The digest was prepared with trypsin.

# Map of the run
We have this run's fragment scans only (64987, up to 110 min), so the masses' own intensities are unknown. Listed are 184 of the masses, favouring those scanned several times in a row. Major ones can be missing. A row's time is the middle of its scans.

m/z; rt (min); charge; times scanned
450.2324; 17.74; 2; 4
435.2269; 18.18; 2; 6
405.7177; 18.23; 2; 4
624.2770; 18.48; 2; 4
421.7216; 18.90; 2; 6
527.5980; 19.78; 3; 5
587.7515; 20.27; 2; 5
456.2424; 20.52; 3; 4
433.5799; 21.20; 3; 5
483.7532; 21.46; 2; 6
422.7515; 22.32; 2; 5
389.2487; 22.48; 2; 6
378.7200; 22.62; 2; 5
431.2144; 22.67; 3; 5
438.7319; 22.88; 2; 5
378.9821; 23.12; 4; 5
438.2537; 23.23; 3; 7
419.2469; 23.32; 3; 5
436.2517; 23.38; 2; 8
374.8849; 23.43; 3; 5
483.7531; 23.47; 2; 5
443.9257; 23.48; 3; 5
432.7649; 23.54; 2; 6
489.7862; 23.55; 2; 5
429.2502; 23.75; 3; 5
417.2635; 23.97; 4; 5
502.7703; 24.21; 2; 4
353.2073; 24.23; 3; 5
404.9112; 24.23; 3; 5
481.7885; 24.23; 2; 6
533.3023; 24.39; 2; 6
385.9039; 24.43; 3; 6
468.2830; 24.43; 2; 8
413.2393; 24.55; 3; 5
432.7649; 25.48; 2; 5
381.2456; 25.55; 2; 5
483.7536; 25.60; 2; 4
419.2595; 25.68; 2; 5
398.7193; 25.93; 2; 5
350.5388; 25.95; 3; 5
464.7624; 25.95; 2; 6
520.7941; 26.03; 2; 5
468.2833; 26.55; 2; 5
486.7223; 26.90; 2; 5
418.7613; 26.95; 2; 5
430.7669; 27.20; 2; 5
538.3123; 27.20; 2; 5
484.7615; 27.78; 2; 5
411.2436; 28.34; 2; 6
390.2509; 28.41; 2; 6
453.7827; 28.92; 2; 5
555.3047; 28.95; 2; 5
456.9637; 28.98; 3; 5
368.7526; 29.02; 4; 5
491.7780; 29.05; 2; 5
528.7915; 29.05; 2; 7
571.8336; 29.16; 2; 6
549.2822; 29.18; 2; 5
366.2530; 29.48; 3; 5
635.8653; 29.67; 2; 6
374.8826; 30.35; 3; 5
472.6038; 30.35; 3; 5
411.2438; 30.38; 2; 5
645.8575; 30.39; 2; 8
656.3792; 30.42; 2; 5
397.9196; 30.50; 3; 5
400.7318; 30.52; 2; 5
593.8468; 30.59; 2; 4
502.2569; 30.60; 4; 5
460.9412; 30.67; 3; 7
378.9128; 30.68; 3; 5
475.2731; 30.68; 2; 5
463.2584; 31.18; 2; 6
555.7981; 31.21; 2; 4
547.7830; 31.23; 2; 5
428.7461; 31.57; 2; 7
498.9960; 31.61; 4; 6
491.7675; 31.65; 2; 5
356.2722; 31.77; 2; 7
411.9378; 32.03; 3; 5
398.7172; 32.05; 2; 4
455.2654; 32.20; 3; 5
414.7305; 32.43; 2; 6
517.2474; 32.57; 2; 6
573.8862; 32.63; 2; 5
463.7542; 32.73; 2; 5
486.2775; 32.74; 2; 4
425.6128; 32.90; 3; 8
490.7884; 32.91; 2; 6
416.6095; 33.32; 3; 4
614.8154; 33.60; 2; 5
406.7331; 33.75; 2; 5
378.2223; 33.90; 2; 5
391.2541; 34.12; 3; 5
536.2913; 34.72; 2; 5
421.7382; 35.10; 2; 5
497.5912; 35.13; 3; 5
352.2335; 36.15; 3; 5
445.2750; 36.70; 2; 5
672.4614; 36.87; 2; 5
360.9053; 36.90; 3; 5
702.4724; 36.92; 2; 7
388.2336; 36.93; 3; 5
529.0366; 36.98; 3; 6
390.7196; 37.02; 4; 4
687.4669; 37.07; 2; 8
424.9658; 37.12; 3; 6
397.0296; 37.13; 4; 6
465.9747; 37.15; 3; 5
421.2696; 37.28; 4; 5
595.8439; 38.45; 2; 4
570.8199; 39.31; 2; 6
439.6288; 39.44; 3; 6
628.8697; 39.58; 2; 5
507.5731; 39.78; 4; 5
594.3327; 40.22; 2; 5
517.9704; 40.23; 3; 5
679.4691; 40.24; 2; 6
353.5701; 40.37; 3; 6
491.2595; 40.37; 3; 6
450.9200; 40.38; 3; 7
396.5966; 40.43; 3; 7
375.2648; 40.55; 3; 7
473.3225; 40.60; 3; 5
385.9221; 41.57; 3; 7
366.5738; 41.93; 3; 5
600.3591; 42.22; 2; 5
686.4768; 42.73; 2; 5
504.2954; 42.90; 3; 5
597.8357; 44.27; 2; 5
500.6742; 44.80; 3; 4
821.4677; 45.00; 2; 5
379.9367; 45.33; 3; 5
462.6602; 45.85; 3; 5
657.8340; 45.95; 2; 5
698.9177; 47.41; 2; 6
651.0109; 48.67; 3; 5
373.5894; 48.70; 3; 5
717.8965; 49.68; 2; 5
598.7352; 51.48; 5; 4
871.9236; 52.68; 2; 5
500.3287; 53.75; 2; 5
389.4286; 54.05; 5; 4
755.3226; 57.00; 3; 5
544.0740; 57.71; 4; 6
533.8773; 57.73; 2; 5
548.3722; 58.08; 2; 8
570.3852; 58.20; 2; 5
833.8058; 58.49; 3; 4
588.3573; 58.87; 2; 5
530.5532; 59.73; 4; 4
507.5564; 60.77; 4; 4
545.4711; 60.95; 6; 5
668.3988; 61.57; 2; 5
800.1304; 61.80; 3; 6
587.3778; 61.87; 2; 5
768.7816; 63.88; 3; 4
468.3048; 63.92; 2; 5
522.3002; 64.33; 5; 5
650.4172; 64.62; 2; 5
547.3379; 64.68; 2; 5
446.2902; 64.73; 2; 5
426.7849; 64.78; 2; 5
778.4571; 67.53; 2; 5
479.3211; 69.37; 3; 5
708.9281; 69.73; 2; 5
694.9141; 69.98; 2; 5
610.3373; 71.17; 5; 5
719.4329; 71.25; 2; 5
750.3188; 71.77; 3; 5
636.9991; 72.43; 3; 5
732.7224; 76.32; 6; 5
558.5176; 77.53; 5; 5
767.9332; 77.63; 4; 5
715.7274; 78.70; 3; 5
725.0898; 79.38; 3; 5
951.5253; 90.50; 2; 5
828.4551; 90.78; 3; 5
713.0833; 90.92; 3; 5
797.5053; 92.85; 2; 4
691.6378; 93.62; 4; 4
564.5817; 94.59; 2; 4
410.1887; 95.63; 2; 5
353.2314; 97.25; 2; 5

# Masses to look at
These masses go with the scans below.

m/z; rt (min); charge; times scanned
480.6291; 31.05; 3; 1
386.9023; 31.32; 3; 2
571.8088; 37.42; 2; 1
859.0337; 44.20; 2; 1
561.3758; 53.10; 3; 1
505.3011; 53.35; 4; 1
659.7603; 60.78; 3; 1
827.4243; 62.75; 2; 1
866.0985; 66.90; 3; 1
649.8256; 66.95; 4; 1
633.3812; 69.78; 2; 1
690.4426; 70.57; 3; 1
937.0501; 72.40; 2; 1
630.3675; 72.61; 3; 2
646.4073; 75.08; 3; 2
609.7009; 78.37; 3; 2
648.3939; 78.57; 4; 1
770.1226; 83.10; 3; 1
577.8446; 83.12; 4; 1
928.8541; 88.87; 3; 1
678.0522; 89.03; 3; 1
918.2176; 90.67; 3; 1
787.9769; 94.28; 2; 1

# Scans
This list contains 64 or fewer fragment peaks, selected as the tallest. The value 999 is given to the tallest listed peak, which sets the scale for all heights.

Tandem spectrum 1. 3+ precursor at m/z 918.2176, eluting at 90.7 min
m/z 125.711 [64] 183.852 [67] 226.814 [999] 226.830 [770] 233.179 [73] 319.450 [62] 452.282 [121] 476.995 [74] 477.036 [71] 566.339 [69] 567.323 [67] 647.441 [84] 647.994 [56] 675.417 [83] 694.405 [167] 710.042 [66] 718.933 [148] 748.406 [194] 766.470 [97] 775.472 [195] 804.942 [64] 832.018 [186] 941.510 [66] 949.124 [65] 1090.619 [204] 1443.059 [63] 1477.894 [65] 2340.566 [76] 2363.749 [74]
Leading candidate: (tmtpro)-DLK(tmtpro)LDGVSLLPWLQDK(tmtpro)
Probability: 0.90
Other contenders: -
Marked peaks: 1090.619 -> y6, 775.472 -> b9^2, 832.018 -> b10^2, 694.405 -> y3, 718.933 -> b8^2, 766.470 -> b9-18^2, 675.417 -> b7^2

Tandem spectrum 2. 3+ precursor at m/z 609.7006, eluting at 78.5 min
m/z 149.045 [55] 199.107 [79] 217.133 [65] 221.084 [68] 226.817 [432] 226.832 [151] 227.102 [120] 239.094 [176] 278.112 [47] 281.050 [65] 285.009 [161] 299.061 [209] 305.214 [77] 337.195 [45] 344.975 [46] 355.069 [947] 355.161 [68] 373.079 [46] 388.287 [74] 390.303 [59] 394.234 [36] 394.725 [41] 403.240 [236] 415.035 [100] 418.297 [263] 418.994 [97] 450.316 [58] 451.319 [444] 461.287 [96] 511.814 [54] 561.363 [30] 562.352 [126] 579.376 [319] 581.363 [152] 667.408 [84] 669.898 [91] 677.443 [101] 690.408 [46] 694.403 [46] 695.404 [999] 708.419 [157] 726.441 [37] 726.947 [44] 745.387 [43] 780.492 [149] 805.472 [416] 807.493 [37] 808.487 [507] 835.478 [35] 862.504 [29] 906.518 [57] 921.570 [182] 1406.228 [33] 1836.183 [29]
Leading candidate: (tmtpro)-IYNILTPEQK(tmtpro)
Probability: 0.99
Other contenders: -
Marked peaks: 695.404 -> b3, 808.487 -> b4, 451.319 -> y1, 805.472 -> y4, 579.376 -> y2, 418.297 -> b1, 403.240 -> y4^2, 921.570 -> b5, 708.419 -> y3, 581.363 -> b2, 780.492 -> a4, 562.352 -> y2-17, 227.102 -> int(PE), 667.408 -> a3, 199.107 -> int(TP), 305.214 -> intact tag, 355.161 -> int(PEQ), 390.303 -> a1, 906.518 -> y5, 278.112 -> int(YN), 690.408 -> y3-18, 394.725 -> y4-17^2, 394.234 -> y4-18^2, 561.363 -> y2-18

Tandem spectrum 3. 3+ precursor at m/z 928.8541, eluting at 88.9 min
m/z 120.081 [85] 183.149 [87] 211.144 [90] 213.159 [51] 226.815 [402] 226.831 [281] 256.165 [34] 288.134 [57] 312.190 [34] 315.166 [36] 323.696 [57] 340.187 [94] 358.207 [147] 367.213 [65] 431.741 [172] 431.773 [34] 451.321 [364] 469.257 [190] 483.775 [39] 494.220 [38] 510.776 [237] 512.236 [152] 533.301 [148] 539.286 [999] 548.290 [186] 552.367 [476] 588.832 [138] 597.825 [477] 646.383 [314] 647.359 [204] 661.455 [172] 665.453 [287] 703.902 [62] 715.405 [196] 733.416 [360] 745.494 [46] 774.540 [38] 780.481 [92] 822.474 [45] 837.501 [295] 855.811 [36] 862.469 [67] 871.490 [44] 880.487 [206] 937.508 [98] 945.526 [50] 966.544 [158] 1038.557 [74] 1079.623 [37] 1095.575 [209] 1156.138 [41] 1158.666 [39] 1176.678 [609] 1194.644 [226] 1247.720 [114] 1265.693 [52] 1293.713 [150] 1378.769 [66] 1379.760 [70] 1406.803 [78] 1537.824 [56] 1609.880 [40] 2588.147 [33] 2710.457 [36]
Leading candidate: (tmtpro)-GGNLSFGTGVVIMAPLEGDITK(tmtpro)
Probability: 0.99
Other contenders: -
Marked peaks: 1176.678 -> y8, 552.367 -> y2, 451.321 -> y1, 733.416 -> b5, 646.383 -> b4, 837.501 -> y5, 665.453 -> y3, 1194.644 -> b10, 1095.575 -> b9, 880.487 -> b6, 715.405 -> b5-18, 966.544 -> y6, 512.236 -> int(PLEGD), 1293.713 -> b11, 533.301 -> b3, 1247.720 -> y9, 937.508 -> b7, 340.187 -> int(PLE), 780.481 -> y4, 211.144 -> int(PL), 183.149 -> int(PL-28), 120.081 -> Imm-F, 1406.803 -> b12, 1038.557 -> b8, 862.469 -> b6-18, 1378.769 -> y10, 1537.824 -> b13, 213.159 -> int(VI), 1158.666 -> y8-18, 483.775 -> y6^2, 1079.623 -> y7, 315.166 -> int(NLS), 256.165 -> int(GVV)

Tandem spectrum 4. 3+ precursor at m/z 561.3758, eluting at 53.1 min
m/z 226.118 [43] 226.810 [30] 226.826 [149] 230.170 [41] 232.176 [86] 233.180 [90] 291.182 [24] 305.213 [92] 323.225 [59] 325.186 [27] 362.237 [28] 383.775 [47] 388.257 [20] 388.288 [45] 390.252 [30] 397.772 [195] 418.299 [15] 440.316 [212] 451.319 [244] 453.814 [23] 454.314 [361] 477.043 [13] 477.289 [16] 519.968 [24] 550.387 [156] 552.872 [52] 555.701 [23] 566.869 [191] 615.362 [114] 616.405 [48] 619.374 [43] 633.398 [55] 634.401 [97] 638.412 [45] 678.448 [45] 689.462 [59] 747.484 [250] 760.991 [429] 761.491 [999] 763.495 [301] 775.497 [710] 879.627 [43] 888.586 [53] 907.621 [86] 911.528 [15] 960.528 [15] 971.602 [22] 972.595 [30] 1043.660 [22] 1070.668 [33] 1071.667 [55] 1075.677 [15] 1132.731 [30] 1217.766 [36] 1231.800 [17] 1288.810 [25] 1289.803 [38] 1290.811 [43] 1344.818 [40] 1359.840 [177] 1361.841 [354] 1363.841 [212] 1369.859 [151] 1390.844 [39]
Leading candidate: (tmtpro)-GK(tmtpro)IPQVK(tmtpro)
Probability: 0.99
Other contenders: -
Marked peaks: 775.497 -> y4, 454.314 -> b3^2, 451.319 -> y1, 397.772 -> b2^2, 566.869 -> b5^2, 550.387 -> y2, 305.213 -> intact tag, 907.621 -> b3, 888.586 -> y5, 616.405 -> b6^2, 678.448 -> y3, 879.627 -> a3, 1132.731 -> b5, 362.237 -> b1, 325.186 -> int(PQV), 555.701 -> parent-17^3, 388.257 -> y4^2, 1231.800 -> b6

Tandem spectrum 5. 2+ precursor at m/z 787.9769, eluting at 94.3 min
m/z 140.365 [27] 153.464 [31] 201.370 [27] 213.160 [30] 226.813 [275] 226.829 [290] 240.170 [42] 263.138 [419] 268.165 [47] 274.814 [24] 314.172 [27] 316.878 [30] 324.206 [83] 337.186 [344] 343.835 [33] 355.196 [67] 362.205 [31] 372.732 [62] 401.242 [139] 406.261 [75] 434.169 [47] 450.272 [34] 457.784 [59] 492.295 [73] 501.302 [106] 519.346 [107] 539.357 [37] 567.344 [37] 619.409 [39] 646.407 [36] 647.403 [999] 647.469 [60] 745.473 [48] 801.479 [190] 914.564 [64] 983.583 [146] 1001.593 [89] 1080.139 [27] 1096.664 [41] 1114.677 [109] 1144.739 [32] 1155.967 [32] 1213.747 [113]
Leading candidate: (tmtpro)-TLQPGLSLVVPF
Probability: 0.99
Other contenders: -
Marked peaks: 647.403 -> b3, 263.138 -> y2, 801.479 -> b5, 983.583 -> b7-18, 1213.747 -> b9, 1114.677 -> b8, 519.346 -> b2, 1001.593 -> b7, 406.261 -> b1, 355.196 -> int(PGLS), 914.564 -> b6, 268.165 -> int(PGL), 1096.664 -> b8-18, 619.409 -> a3, 362.205 -> y3, 213.160 -> int(LV)

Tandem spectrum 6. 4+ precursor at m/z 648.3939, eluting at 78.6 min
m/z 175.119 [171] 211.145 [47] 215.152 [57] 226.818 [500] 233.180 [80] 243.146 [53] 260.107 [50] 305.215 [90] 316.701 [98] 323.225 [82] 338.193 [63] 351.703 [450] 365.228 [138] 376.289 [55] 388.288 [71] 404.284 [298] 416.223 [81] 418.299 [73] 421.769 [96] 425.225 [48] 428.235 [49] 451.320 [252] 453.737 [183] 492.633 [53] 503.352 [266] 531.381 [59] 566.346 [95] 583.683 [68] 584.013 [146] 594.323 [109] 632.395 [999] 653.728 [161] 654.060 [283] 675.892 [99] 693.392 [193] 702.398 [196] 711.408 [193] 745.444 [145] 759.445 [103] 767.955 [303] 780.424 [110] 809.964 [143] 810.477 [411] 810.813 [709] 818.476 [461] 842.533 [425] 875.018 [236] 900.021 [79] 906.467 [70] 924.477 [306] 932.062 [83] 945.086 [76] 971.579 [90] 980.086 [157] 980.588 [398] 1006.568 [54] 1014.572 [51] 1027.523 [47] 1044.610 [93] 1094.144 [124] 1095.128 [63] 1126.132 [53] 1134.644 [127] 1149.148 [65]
Leading candidate: (tmtpro)-VVEPLITLAK(tmtpro)TDSVANRR
Probability: 0.99
Other contenders: -
Marked peaks: 632.395 -> b3, 818.476 -> y12^2, 351.703 -> y6^2, 842.533 -> b5, 767.955 -> y11^2, 404.284 -> b1, 654.060 -> y15^3 M+1, 503.352 -> b2, 875.018 -> y13^2, 702.398 -> y6, 711.408 -> y10^2, 175.119 -> y1, 653.728 -> y15^3, 980.086 -> y15^2, 809.964 -> y12-17^2, 1094.144 -> y17^2, 759.445 -> y11-17^2, 675.892 -> y9^2, 1044.610 -> y16^2, 305.215 -> intact tag, 971.579 -> y15-17^2, 945.086 -> b12^2, 583.683 -> y13^3, 376.289 -> a1, 428.235 -> y3-17, 211.145 -> int(PL)

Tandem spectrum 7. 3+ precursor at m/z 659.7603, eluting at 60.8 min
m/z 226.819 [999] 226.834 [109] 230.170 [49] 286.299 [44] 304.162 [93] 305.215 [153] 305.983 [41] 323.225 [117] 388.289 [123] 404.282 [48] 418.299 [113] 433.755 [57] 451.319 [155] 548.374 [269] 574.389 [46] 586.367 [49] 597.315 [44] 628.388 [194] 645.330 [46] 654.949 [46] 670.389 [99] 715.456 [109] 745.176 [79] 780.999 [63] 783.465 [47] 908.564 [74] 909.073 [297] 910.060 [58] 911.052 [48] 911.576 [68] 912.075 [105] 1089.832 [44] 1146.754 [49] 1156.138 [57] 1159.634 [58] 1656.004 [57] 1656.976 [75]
Leading candidate: (tmtpro)-LHDLTLK(tmtpro)PK(tmtpro)
Probability: 0.99
Other contenders: -
Marked peaks: 548.374 -> y2, 451.319 -> y1, 305.215 -> intact tag, 418.299 -> b1, 715.456 -> b7^2, 670.389 -> b3, 433.755 -> b5-18^2, 783.465 -> b4

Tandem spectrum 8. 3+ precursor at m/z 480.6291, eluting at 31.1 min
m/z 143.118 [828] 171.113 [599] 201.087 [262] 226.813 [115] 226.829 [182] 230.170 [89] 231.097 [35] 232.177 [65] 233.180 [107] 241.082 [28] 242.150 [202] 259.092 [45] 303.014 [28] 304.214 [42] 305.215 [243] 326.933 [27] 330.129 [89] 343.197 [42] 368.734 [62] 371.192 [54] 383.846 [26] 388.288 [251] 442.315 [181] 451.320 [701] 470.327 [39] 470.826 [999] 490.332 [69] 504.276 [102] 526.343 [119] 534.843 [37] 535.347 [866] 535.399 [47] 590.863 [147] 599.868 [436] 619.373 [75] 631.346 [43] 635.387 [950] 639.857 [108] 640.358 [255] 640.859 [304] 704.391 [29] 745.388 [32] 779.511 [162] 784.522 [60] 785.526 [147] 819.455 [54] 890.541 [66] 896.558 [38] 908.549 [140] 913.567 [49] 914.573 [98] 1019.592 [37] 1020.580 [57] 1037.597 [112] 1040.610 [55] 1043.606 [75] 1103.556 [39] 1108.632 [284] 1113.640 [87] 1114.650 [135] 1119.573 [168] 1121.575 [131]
Leading candidate: AVAEEGK(tmtpro)K(tmtpro)
Probability: 0.99
Other contenders: -
Marked peaks: 470.826 -> y3^2, 635.387 -> y6^2, 535.347 -> y4^2, 143.118 -> a2, 451.320 -> y1, 171.113 -> b2, 599.868 -> y5^2, 201.087 -> int(AE), 305.215 -> intact tag, 242.150 -> b3, 442.315 -> y2^2, 590.863 -> y5-18^2, 526.343 -> y4-18^2, 330.129 -> int(AEE), 619.373 -> int(EGK(tmtpro)), 490.332 -> int(GK(tmtpro)), 371.192 -> b4, 259.092 -> int(EE), 343.197 -> a4, 231.097 -> int(EE-28), 241.082 -> int(EE-18)

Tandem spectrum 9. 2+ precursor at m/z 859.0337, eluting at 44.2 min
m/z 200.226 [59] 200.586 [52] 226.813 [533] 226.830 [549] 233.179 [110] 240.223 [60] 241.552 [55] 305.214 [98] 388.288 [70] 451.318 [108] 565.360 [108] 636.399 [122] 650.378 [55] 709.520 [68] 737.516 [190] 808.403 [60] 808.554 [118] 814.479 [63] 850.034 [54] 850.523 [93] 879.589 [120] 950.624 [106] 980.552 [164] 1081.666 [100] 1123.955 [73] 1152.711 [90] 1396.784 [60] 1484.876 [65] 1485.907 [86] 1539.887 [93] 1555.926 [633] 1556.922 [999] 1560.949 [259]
Leading candidate: (tmtpro)-K(tmtpro)AAAMANK(tmtpro)
Probability: 0.99
Other contenders: -
Marked peaks: 737.516 -> b1, 980.552 -> y7, 636.399 -> y3, 879.589 -> b3, 808.554 -> b2, 451.318 -> y1, 565.360 -> y2, 950.624 -> b4, 1081.666 -> b5, 305.214 -> intact tag, 850.523 -> parent-17^2, 1152.711 -> b6, 709.520 -> a1, 850.034 -> parent-18^2

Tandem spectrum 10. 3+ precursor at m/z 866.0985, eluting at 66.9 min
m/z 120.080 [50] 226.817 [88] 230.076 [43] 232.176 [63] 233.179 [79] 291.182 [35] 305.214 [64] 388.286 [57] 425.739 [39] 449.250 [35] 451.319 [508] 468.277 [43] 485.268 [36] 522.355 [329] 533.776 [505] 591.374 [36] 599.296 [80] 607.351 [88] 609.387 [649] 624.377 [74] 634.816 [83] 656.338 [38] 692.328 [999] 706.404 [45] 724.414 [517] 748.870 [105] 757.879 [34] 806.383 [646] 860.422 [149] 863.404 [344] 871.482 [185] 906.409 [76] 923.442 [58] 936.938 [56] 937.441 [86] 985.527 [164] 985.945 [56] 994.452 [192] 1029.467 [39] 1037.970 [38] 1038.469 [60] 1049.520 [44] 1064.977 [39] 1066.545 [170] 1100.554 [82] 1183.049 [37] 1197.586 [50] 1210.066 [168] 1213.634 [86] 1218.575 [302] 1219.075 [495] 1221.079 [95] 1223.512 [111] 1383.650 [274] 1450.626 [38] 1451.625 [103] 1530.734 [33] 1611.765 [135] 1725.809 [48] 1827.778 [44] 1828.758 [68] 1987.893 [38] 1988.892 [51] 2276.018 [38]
Leading candidate: (tmtpro)-YRPETDMADLDNFDSAK(tmtpro)
Probability: 0.99
Other contenders: -
Marked peaks: 692.328 -> b9^2, 609.387 -> y3, 806.383 -> b11^2, 724.414 -> y4, 451.319 -> y1, 533.776 -> b6^2, 863.404 -> b12^2, 522.355 -> y2, 1383.650 -> b9, 994.452 -> b14^2, 871.482 -> y5, 1066.545 -> b6, 985.527 -> y6, 860.422 -> parent-17^3, 1611.765 -> b11, 748.870 -> b10^2, 607.351 -> b2-17, 937.441 -> b13^2 M+1, 1213.634 -> y8, 634.816 -> b8^2, 1100.554 -> y7, 599.296 -> b7^2, 624.377 -> b2, 305.214 -> intact tag, 1038.469 -> b15^2 M+1, 985.945 -> b14-17^2, 936.938 -> b13^2, 1988.892 -> b14 M+1, 1197.586 -> b7, 120.080 -> Imm-F, 1725.809 -> b12, 706.404 -> y4-18, 1049.520 -> b6-17, 230.076 -> int(DN), 468.277 -> b1, 1064.977 -> b16-17^2, 425.739 -> b4^2, 1037.970 -> b15^2, 1987.893 -> b14, 591.374 -> y3-18, 1530.734 -> y11

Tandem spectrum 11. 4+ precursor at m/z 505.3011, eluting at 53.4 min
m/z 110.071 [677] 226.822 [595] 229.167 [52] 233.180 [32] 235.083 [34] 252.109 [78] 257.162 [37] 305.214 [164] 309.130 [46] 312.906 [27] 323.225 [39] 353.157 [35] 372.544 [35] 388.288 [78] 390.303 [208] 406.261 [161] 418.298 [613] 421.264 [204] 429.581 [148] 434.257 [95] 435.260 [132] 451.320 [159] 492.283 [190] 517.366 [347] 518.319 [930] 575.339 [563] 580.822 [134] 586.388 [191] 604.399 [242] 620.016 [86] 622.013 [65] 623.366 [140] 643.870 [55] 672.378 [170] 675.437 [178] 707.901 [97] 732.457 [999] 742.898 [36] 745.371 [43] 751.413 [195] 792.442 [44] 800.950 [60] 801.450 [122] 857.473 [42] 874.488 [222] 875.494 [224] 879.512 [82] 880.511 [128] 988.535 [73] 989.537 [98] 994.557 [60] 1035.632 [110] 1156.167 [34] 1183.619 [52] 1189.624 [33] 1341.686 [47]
Leading candidate: (tmtpro)-LVSAGHNPMSIK(tmtpro)R
Probability: 0.99
Other contenders: -
Marked peaks: 732.457 -> b5, 518.319 -> y6^2, 110.071 -> Imm-H, 418.298 -> b1, 575.339 -> y7^2, 517.366 -> b2, 604.399 -> b3, 390.303 -> a1, 751.413 -> y11^2, 586.388 -> b3-18, 492.283 -> b7^2, 675.437 -> b4, 672.378 -> y9^2, 305.214 -> intact tag, 429.581 -> y8^3, 435.260 -> b6^2, 1035.632 -> y6, 707.901 -> y10^2, 252.109 -> int(HN), 800.950 -> y12^2, 643.870 -> y8^2, 309.130 -> int(GHN), 792.442 -> y12-17^2, 742.898 -> y11-17^2, 353.157 -> int(SAGH)

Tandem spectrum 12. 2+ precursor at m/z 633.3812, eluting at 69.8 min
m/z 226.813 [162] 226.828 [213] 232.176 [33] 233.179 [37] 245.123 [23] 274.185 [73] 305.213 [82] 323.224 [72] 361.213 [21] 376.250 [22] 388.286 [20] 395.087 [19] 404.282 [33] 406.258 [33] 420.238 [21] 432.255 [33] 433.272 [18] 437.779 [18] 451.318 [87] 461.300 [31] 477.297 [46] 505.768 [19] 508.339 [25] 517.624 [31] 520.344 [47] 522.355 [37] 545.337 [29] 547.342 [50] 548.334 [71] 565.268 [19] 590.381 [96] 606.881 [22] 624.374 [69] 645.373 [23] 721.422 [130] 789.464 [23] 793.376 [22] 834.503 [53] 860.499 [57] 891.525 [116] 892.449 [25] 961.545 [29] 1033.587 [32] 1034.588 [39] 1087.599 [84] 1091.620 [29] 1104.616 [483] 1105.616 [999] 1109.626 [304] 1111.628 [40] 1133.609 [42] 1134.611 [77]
Leading candidate: (tmtpro)-TALMLGISR
Probability: 0.99
Other contenders: -
Marked peaks: 721.422 -> b4, 891.525 -> b6, 590.381 -> b3, 305.213 -> intact tag, 624.374 -> parent-18^2, 860.499 -> y8, 834.503 -> b5, 477.297 -> b2, 406.258 -> b1, 432.255 -> y4, 545.337 -> y5, 789.464 -> y7, 245.123 -> y2-17

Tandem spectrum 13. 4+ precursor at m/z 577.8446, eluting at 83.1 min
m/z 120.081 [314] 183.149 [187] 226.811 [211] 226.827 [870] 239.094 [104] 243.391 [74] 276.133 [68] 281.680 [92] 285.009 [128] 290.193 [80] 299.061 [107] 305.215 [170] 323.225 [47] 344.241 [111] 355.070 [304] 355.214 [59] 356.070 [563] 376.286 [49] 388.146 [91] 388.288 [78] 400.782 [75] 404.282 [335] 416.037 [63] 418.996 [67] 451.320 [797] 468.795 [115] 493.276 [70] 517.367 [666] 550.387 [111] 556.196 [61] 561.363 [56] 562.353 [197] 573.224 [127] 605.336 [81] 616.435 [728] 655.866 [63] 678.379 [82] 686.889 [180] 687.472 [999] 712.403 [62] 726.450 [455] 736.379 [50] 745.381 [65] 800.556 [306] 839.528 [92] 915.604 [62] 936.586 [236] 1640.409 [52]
Leading candidate: (tmtpro)-VIVAINSDANAPIFQK(tmtpro)
Probability: 0.99
Other contenders: -
Marked peaks: 687.472 -> b4, 451.320 -> y1, 616.435 -> b3, 517.367 -> b2, 726.450 -> y3, 404.282 -> b1, 120.081 -> Imm-F, 800.556 -> b5, 936.586 -> y5, 562.353 -> y2-17, 305.215 -> intact tag, 468.795 -> y5^2, 281.680 -> y2-17^2, 839.528 -> y4, 388.146 -> int(NSDA), 290.193 -> y2^2, 276.133 -> int(FQ), 355.214 -> y3-17^2, 376.286 -> a1

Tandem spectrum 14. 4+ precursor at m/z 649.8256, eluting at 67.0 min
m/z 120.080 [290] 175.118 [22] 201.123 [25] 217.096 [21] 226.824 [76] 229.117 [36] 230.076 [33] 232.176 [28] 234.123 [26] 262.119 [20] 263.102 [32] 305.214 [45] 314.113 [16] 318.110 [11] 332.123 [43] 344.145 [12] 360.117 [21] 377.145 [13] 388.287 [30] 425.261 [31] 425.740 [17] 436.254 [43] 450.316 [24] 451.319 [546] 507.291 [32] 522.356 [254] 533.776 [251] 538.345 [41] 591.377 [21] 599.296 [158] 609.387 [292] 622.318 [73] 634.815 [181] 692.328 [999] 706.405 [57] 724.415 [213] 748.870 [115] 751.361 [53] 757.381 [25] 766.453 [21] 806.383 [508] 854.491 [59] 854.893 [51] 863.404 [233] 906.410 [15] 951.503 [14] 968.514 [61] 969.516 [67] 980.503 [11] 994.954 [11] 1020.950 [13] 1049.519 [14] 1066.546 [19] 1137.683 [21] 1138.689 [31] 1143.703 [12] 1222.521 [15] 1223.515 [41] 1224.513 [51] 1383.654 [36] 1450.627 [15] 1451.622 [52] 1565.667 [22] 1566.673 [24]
The same neutral mass as scan 10, at another charge and at about the same time. Recurring here: that scan's b9^2, b10^2, b11^2, b12^2, y1, y2, y3 and y4.
Leading candidate: (tmtpro)-YRPETDMADLDNFDSAK(tmtpro)
Probability: 0.99
Other contenders: -
Marked peaks: 692.328 -> b9^2, 451.319 -> y1, 806.383 -> b11^2, 609.387 -> y3, 120.080 -> Imm-F, 522.356 -> y2, 533.776 -> b6^2, 863.404 -> b12^2, 724.415 -> y4, 634.815 -> b8^2, 599.296 -> b7^2, 748.870 -> b10^2, 706.405 -> y4-18, 854.893 -> b12-17^2, 305.214 -> intact tag, 1383.654 -> b9, 229.117 -> int(DL), 230.076 -> int(DN), 263.102 -> int(FD), 234.123 -> int(NF-28), 201.123 -> int(DL-28), 591.377 -> y3-18, 262.119 -> int(NF), 1066.546 -> b6, 425.740 -> b4^2, 1049.519 -> b6-17, 377.145 -> int(DNF), 344.145 -> int(DLD), 318.110 -> int(DMA)
Probable second peptide in the scan: (tmtpro)-MADENLDSVEIHLR, charge 3, m/z 649.34; its peaks: 175.118 -> y1, 425.261 -> y3, 507.291 -> b2, 538.345 -> y4, 622.318 -> b3, 751.361 -> b4, 766.453 -> y6, 968.514 -> y8

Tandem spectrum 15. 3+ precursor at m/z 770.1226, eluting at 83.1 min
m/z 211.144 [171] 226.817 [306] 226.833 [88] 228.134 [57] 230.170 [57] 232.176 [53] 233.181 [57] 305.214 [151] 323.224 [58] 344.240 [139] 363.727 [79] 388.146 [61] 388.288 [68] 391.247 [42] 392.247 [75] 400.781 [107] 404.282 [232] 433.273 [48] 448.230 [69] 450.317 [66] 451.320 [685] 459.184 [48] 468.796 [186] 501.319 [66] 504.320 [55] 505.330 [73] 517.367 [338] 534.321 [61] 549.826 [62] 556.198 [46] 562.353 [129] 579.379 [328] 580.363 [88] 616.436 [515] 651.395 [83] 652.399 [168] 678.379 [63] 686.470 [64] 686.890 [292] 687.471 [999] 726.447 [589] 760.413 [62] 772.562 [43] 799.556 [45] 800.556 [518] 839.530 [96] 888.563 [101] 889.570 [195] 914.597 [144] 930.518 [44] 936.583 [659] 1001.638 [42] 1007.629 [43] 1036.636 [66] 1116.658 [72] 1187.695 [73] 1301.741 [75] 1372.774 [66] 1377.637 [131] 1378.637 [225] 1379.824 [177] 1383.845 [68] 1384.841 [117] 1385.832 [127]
Same neutral mass as scan 13, in a different charge state and at about the same time. Recurring here: scan 13's b3, b4, b5, y1, y3, y4, y5 and y5^2.
Leading candidate: (tmtpro)-VIVAINSDANAPIFQK(tmtpro)
Probability: 0.99
Other contenders: -
Marked peaks: 687.471 -> b4, 451.320 -> y1, 936.583 -> y5, 726.447 -> y3, 800.556 -> b5, 616.436 -> b3, 517.367 -> b2, 579.379 -> y2, 404.282 -> b1, 468.796 -> y5^2, 211.144 -> int(PI), 305.214 -> intact tag, 914.597 -> b6, 562.353 -> y2-17, 839.530 -> y4, 363.727 -> y3^2, 1301.741 -> b10, 1187.695 -> b9, 1116.658 -> b8, 1372.774 -> b11, 388.146 -> int(NSDA), 228.134 -> int(IN), 772.562 -> a5, 1007.629 -> y6, 1001.638 -> b7

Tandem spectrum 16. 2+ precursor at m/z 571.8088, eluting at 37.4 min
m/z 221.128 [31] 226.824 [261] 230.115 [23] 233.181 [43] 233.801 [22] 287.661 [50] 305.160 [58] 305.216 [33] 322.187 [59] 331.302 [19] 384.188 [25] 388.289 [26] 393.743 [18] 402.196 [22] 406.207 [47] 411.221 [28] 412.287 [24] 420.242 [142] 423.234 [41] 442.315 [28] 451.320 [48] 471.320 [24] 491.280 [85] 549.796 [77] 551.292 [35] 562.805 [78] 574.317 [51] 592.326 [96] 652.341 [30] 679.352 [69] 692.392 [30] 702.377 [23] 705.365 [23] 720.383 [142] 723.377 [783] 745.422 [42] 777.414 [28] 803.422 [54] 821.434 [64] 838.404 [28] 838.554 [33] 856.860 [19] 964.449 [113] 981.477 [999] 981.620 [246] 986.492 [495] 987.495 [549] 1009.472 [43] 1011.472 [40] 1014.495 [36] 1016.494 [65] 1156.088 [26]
Leading candidate: (tmtpro)-DATQTFR
Probability: 0.99
Other contenders: -
Marked peaks: 723.377 -> y6, 420.242 -> b1, 720.383 -> b4, 592.326 -> b3, 491.280 -> b2, 562.805 -> parent-18^2, 821.434 -> b5, 322.187 -> y2, 305.160 -> y2-17, 803.422 -> b5-18, 574.317 -> b3-18, 406.207 -> y3-17, 423.234 -> y3, 551.292 -> y4, 305.216 -> intact tag, 692.392 -> a4, 652.341 -> y5, 705.365 -> y6-18, 702.377 -> b4-18, 402.196 -> int(ATQT)

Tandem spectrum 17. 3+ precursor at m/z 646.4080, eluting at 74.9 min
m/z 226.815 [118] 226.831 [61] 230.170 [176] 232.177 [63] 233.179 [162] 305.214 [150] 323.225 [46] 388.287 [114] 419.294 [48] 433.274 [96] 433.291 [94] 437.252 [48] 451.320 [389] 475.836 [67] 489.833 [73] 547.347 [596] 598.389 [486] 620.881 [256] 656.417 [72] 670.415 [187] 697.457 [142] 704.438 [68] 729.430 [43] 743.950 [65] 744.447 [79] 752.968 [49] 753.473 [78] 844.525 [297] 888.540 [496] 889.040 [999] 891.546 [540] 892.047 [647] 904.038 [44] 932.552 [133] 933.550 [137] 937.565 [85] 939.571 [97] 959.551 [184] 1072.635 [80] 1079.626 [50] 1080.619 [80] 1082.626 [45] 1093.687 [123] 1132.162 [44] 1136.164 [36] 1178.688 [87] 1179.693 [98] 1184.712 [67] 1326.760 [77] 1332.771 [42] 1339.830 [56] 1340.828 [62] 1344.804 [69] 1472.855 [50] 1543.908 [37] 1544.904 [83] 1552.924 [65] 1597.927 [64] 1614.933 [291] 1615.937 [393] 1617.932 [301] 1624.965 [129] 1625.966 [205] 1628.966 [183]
Leading candidate: (tmtpro)-QK(tmtpro)IDFVFK(tmtpro)
Probability: 0.99
Other contenders: -
Marked peaks: 547.347 -> b4^2, 598.389 -> y2, 451.320 -> y1, 844.525 -> y4, 620.881 -> b5^2, 670.415 -> b6^2, 959.551 -> y5, 305.214 -> intact tag, 697.457 -> y3, 1093.687 -> b4, 433.274 -> b1, 433.291 -> b2^2, 1072.635 -> y6, 744.447 -> b7^2 M+1, 753.473 -> y7^2 M+1, 489.833 -> b3^2, 743.950 -> b7^2, 1340.828 -> b6 M+1, 1339.830 -> b6, 752.968 -> y7^2

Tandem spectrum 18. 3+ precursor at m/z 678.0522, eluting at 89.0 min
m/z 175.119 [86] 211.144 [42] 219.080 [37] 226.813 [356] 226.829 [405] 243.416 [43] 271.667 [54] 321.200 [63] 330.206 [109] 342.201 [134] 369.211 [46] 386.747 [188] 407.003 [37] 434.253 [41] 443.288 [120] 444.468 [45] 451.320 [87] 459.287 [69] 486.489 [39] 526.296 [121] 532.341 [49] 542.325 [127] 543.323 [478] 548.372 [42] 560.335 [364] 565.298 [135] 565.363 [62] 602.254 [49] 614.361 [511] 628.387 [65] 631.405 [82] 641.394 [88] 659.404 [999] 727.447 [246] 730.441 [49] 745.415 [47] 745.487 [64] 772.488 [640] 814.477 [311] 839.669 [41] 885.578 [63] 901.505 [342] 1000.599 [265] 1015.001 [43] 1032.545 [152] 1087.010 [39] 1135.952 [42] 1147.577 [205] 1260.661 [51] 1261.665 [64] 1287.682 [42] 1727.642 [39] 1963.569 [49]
Leading candidate: (tmtpro)-PGTVLIDMSSIAPLASR
Probability: 0.99
Other contenders: -
Marked peaks: 659.404 -> b4, 772.488 -> b5, 614.361 -> y6, 543.323 -> y5, 560.335 -> b3, 901.505 -> y9, 814.477 -> y8, 1000.599 -> b7, 727.447 -> y7, 1147.577 -> y11, 1032.545 -> y10, 342.201 -> int(LID), 542.325 -> b3-18, 526.296 -> y5-17, 641.394 -> b4-18, 175.119 -> y1, 631.405 -> a4, 459.287 -> b2, 1261.665 -> y12 M+1, 885.578 -> b6, 1260.661 -> y12, 532.341 -> a3, 369.211 -> int(SIAP), 211.144 -> int(PL), 1287.682 -> b10-18, 219.080 -> int(MS)

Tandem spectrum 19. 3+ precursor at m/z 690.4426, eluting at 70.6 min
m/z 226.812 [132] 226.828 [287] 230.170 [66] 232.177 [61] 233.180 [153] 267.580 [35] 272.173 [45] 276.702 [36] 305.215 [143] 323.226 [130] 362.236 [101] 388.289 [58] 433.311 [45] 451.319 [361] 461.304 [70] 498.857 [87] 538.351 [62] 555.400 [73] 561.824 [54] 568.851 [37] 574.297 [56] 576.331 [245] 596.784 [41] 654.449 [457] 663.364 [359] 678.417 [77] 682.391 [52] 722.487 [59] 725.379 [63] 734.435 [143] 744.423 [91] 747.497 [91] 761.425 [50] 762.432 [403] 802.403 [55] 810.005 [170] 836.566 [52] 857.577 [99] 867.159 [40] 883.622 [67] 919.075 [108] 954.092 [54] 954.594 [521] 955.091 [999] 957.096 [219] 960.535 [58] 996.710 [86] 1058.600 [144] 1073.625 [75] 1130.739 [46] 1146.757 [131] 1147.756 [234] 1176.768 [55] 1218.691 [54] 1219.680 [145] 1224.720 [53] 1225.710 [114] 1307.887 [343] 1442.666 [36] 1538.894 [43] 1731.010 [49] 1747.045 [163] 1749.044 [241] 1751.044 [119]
Leading candidate: (tmtpro)-GVDSVPTLLK(tmtpro)K(tmtpro)
Probability: 0.99
Other contenders: -
Marked peaks: 654.449 -> y6^2, 762.432 -> b5, 451.319 -> y1, 663.364 -> b4, 1307.887 -> y6, 576.331 -> b3, 810.005 -> b10^2, 305.215 -> intact tag, 734.435 -> a5, 362.236 -> b1, 857.577 -> int(PTLLK(tmtpro)), 747.497 -> y8^2, 744.423 -> b5-18, 498.857 -> y3^2, 996.710 -> y3, 1073.625 -> b8, 555.400 -> y4^2, 461.304 -> b2, 883.622 -> y2, 960.535 -> b7, 433.311 -> a2

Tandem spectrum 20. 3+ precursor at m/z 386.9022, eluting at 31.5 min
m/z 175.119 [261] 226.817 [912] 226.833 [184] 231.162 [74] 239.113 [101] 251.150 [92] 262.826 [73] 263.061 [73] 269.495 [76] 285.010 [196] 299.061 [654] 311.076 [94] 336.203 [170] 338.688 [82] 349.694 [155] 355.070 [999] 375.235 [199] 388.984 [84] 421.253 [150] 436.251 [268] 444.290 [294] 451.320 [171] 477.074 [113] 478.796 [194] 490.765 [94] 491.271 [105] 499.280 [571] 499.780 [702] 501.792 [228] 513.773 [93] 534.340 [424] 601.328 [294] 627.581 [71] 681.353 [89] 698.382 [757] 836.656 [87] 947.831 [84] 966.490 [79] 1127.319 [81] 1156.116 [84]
Leading candidate: (tmtpro)-RPPESIR
Probability: 0.98
Other contenders: -
Marked peaks: 698.382 -> y6, 601.328 -> y5, 436.251 -> b5^2, 175.119 -> y1, 375.235 -> y3, 349.694 -> y6^2, 681.353 -> y6-17, 231.162 -> b1^2

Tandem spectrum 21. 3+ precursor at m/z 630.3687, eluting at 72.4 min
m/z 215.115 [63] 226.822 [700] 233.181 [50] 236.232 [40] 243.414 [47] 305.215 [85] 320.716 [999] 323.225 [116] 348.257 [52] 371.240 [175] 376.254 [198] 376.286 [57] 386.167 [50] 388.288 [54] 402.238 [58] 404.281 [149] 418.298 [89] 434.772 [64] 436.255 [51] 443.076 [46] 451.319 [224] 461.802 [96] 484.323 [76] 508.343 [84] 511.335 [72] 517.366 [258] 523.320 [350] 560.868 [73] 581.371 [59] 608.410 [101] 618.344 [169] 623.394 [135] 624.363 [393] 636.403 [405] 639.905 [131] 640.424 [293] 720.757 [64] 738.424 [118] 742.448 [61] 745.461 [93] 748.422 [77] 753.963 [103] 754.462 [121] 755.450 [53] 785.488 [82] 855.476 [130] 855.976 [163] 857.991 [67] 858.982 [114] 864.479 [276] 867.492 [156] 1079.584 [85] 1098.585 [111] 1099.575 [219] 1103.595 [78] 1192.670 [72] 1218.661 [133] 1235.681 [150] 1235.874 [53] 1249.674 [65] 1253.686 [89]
Leading candidate: (tmtpro)-AFLP(ox)GSQIDLRPVR
Probability: 0.70
Other contenders: -
Marked peaks: 320.716 -> y5^2, 636.403 -> b3, 624.363 -> parent-18^3, 523.320 -> b2, 640.424 -> y5, 376.254 -> b1, 371.240 -> y3, 618.344 -> y11-18^2, 1235.681 -> y11-18, 623.394 -> y5-17, 738.424 -> y6-17, 608.410 -> a3, 1253.686 -> y11, 305.215 -> intact tag, 748.422 -> y13-18^2, 857.991 -> b13^2, 1249.674 -> b9, 434.772 -> y7^2, 755.450 -> y6, 348.257 -> a1, 386.167 -> int(P(ox)GSQ)

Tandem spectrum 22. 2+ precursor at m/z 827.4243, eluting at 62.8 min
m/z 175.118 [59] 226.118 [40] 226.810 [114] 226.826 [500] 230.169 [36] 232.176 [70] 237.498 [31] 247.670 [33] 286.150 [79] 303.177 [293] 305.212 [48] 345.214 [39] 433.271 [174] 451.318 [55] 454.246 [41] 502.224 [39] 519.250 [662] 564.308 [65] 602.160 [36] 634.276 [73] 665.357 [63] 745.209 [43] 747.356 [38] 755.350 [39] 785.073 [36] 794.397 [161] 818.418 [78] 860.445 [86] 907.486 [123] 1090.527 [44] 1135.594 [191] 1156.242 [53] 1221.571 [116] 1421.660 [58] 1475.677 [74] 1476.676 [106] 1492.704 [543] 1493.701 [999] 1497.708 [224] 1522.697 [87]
Leading candidate: (tmtpro)-QMTELLDSEQR
Probability: 0.99
Other contenders: -
Marked peaks: 519.250 -> y4, 303.177 -> y2, 1135.594 -> b7, 433.271 -> b1, 794.397 -> b4, 907.486 -> b5, 1221.571 -> y10, 860.445 -> y7, 286.150 -> y2-17, 818.418 -> parent-18^2, 634.276 -> y5, 564.308 -> b2, 665.357 -> b3, 175.118 -> y1, 305.212 -> intact tag, 1090.527 -> y9, 502.224 -> y4-17, 747.356 -> y6

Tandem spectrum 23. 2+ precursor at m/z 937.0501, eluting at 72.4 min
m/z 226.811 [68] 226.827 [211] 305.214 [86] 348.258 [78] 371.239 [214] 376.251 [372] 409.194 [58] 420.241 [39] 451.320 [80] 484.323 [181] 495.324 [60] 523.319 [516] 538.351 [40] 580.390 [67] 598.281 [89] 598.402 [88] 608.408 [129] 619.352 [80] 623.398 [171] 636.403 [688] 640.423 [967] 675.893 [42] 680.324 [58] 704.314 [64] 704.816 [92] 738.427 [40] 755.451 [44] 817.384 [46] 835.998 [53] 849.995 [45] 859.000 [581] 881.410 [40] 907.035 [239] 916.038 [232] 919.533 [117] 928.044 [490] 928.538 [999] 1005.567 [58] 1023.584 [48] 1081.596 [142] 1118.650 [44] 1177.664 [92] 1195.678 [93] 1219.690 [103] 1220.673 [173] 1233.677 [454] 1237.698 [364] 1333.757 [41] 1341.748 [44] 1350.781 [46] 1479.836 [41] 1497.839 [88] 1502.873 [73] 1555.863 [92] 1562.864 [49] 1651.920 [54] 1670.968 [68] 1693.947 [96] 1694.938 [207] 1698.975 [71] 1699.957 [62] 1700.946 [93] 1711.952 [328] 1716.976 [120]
Leading candidate: (tmtpro)-AFLPGSQIDLRPVR
Probability: 0.99
Other contenders: -
Marked peaks: 928.538 -> parent-17^2, 640.423 -> y5, 636.403 -> b3, 523.319 -> b2, 928.044 -> parent-18^2, 1233.677 -> b9, 376.251 -> b1, 1237.698 -> y11, 371.239 -> y3, 1220.673 -> y11-17, 623.398 -> y5-17, 608.408 -> a3, 1219.690 -> y11-18, 598.281 -> int(PGSQID), 1497.839 -> y13, 305.214 -> intact tag, 619.352 -> y11^2, 348.258 -> a1, 1502.873 -> b11, 1698.975 -> b13, 495.324 -> a2, 1005.567 -> b7, 1350.781 -> y12, 849.995 -> b13^2, 755.451 -> y6, 1118.650 -> b8, 675.893 -> y12^2, 1333.757 -> y12-17, 1479.836 -> y13-18, 738.427 -> y6-17

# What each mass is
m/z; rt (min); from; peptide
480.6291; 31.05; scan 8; AVAEEGK(tmtpro)K(tmtpro)
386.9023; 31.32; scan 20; (tmtpro)-RPPESIR
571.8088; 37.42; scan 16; (tmtpro)-DATQTFR
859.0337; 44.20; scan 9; (tmtpro)-K(tmtpro)AAAMANK(tmtpro)
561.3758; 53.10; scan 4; (tmtpro)-GK(tmtpro)IPQVK(tmtpro)
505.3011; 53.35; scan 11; (tmtpro)-LVSAGHNPMSIK(tmtpro)R
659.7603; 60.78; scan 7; (tmtpro)-LHDLTLK(tmtpro)PK(tmtpro)
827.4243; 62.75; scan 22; (tmtpro)-QMTELLDSEQR
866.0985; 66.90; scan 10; (tmtpro)-YRPETDMADLDNFDSAK(tmtpro)
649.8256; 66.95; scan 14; (tmtpro)-YRPETDMADLDNFDSAK(tmtpro)
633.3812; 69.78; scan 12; (tmtpro)-TALMLGISR
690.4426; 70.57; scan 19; (tmtpro)-GVDSVPTLLK(tmtpro)K(tmtpro)
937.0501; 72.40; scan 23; (tmtpro)-AFLPGSQIDLRPVR
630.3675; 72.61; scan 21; (tmtpro)-AFLP(ox)GSQIDLRPVR (uncertain)
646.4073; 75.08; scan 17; (tmtpro)-QK(tmtpro)IDFVFK(tmtpro)
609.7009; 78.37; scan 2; (tmtpro)-IYNILTPEQK(tmtpro)
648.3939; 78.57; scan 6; (tmtpro)-VVEPLITLAK(tmtpro)TDSVANRR
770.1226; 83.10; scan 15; (tmtpro)-VIVAINSDANAPIFQK(tmtpro)
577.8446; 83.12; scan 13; (tmtpro)-VIVAINSDANAPIFQK(tmtpro)
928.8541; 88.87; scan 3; (tmtpro)-GGNLSFGTGVVIMAPLEGDITK(tmtpro)
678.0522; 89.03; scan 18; (tmtpro)-PGTVLIDMSSIAPLASR
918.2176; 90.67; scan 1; (tmtpro)-DLK(tmtpro)LDGVSLLPWLQDK(tmtpro)
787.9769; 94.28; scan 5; (tmtpro)-TLQPGLSLVVPF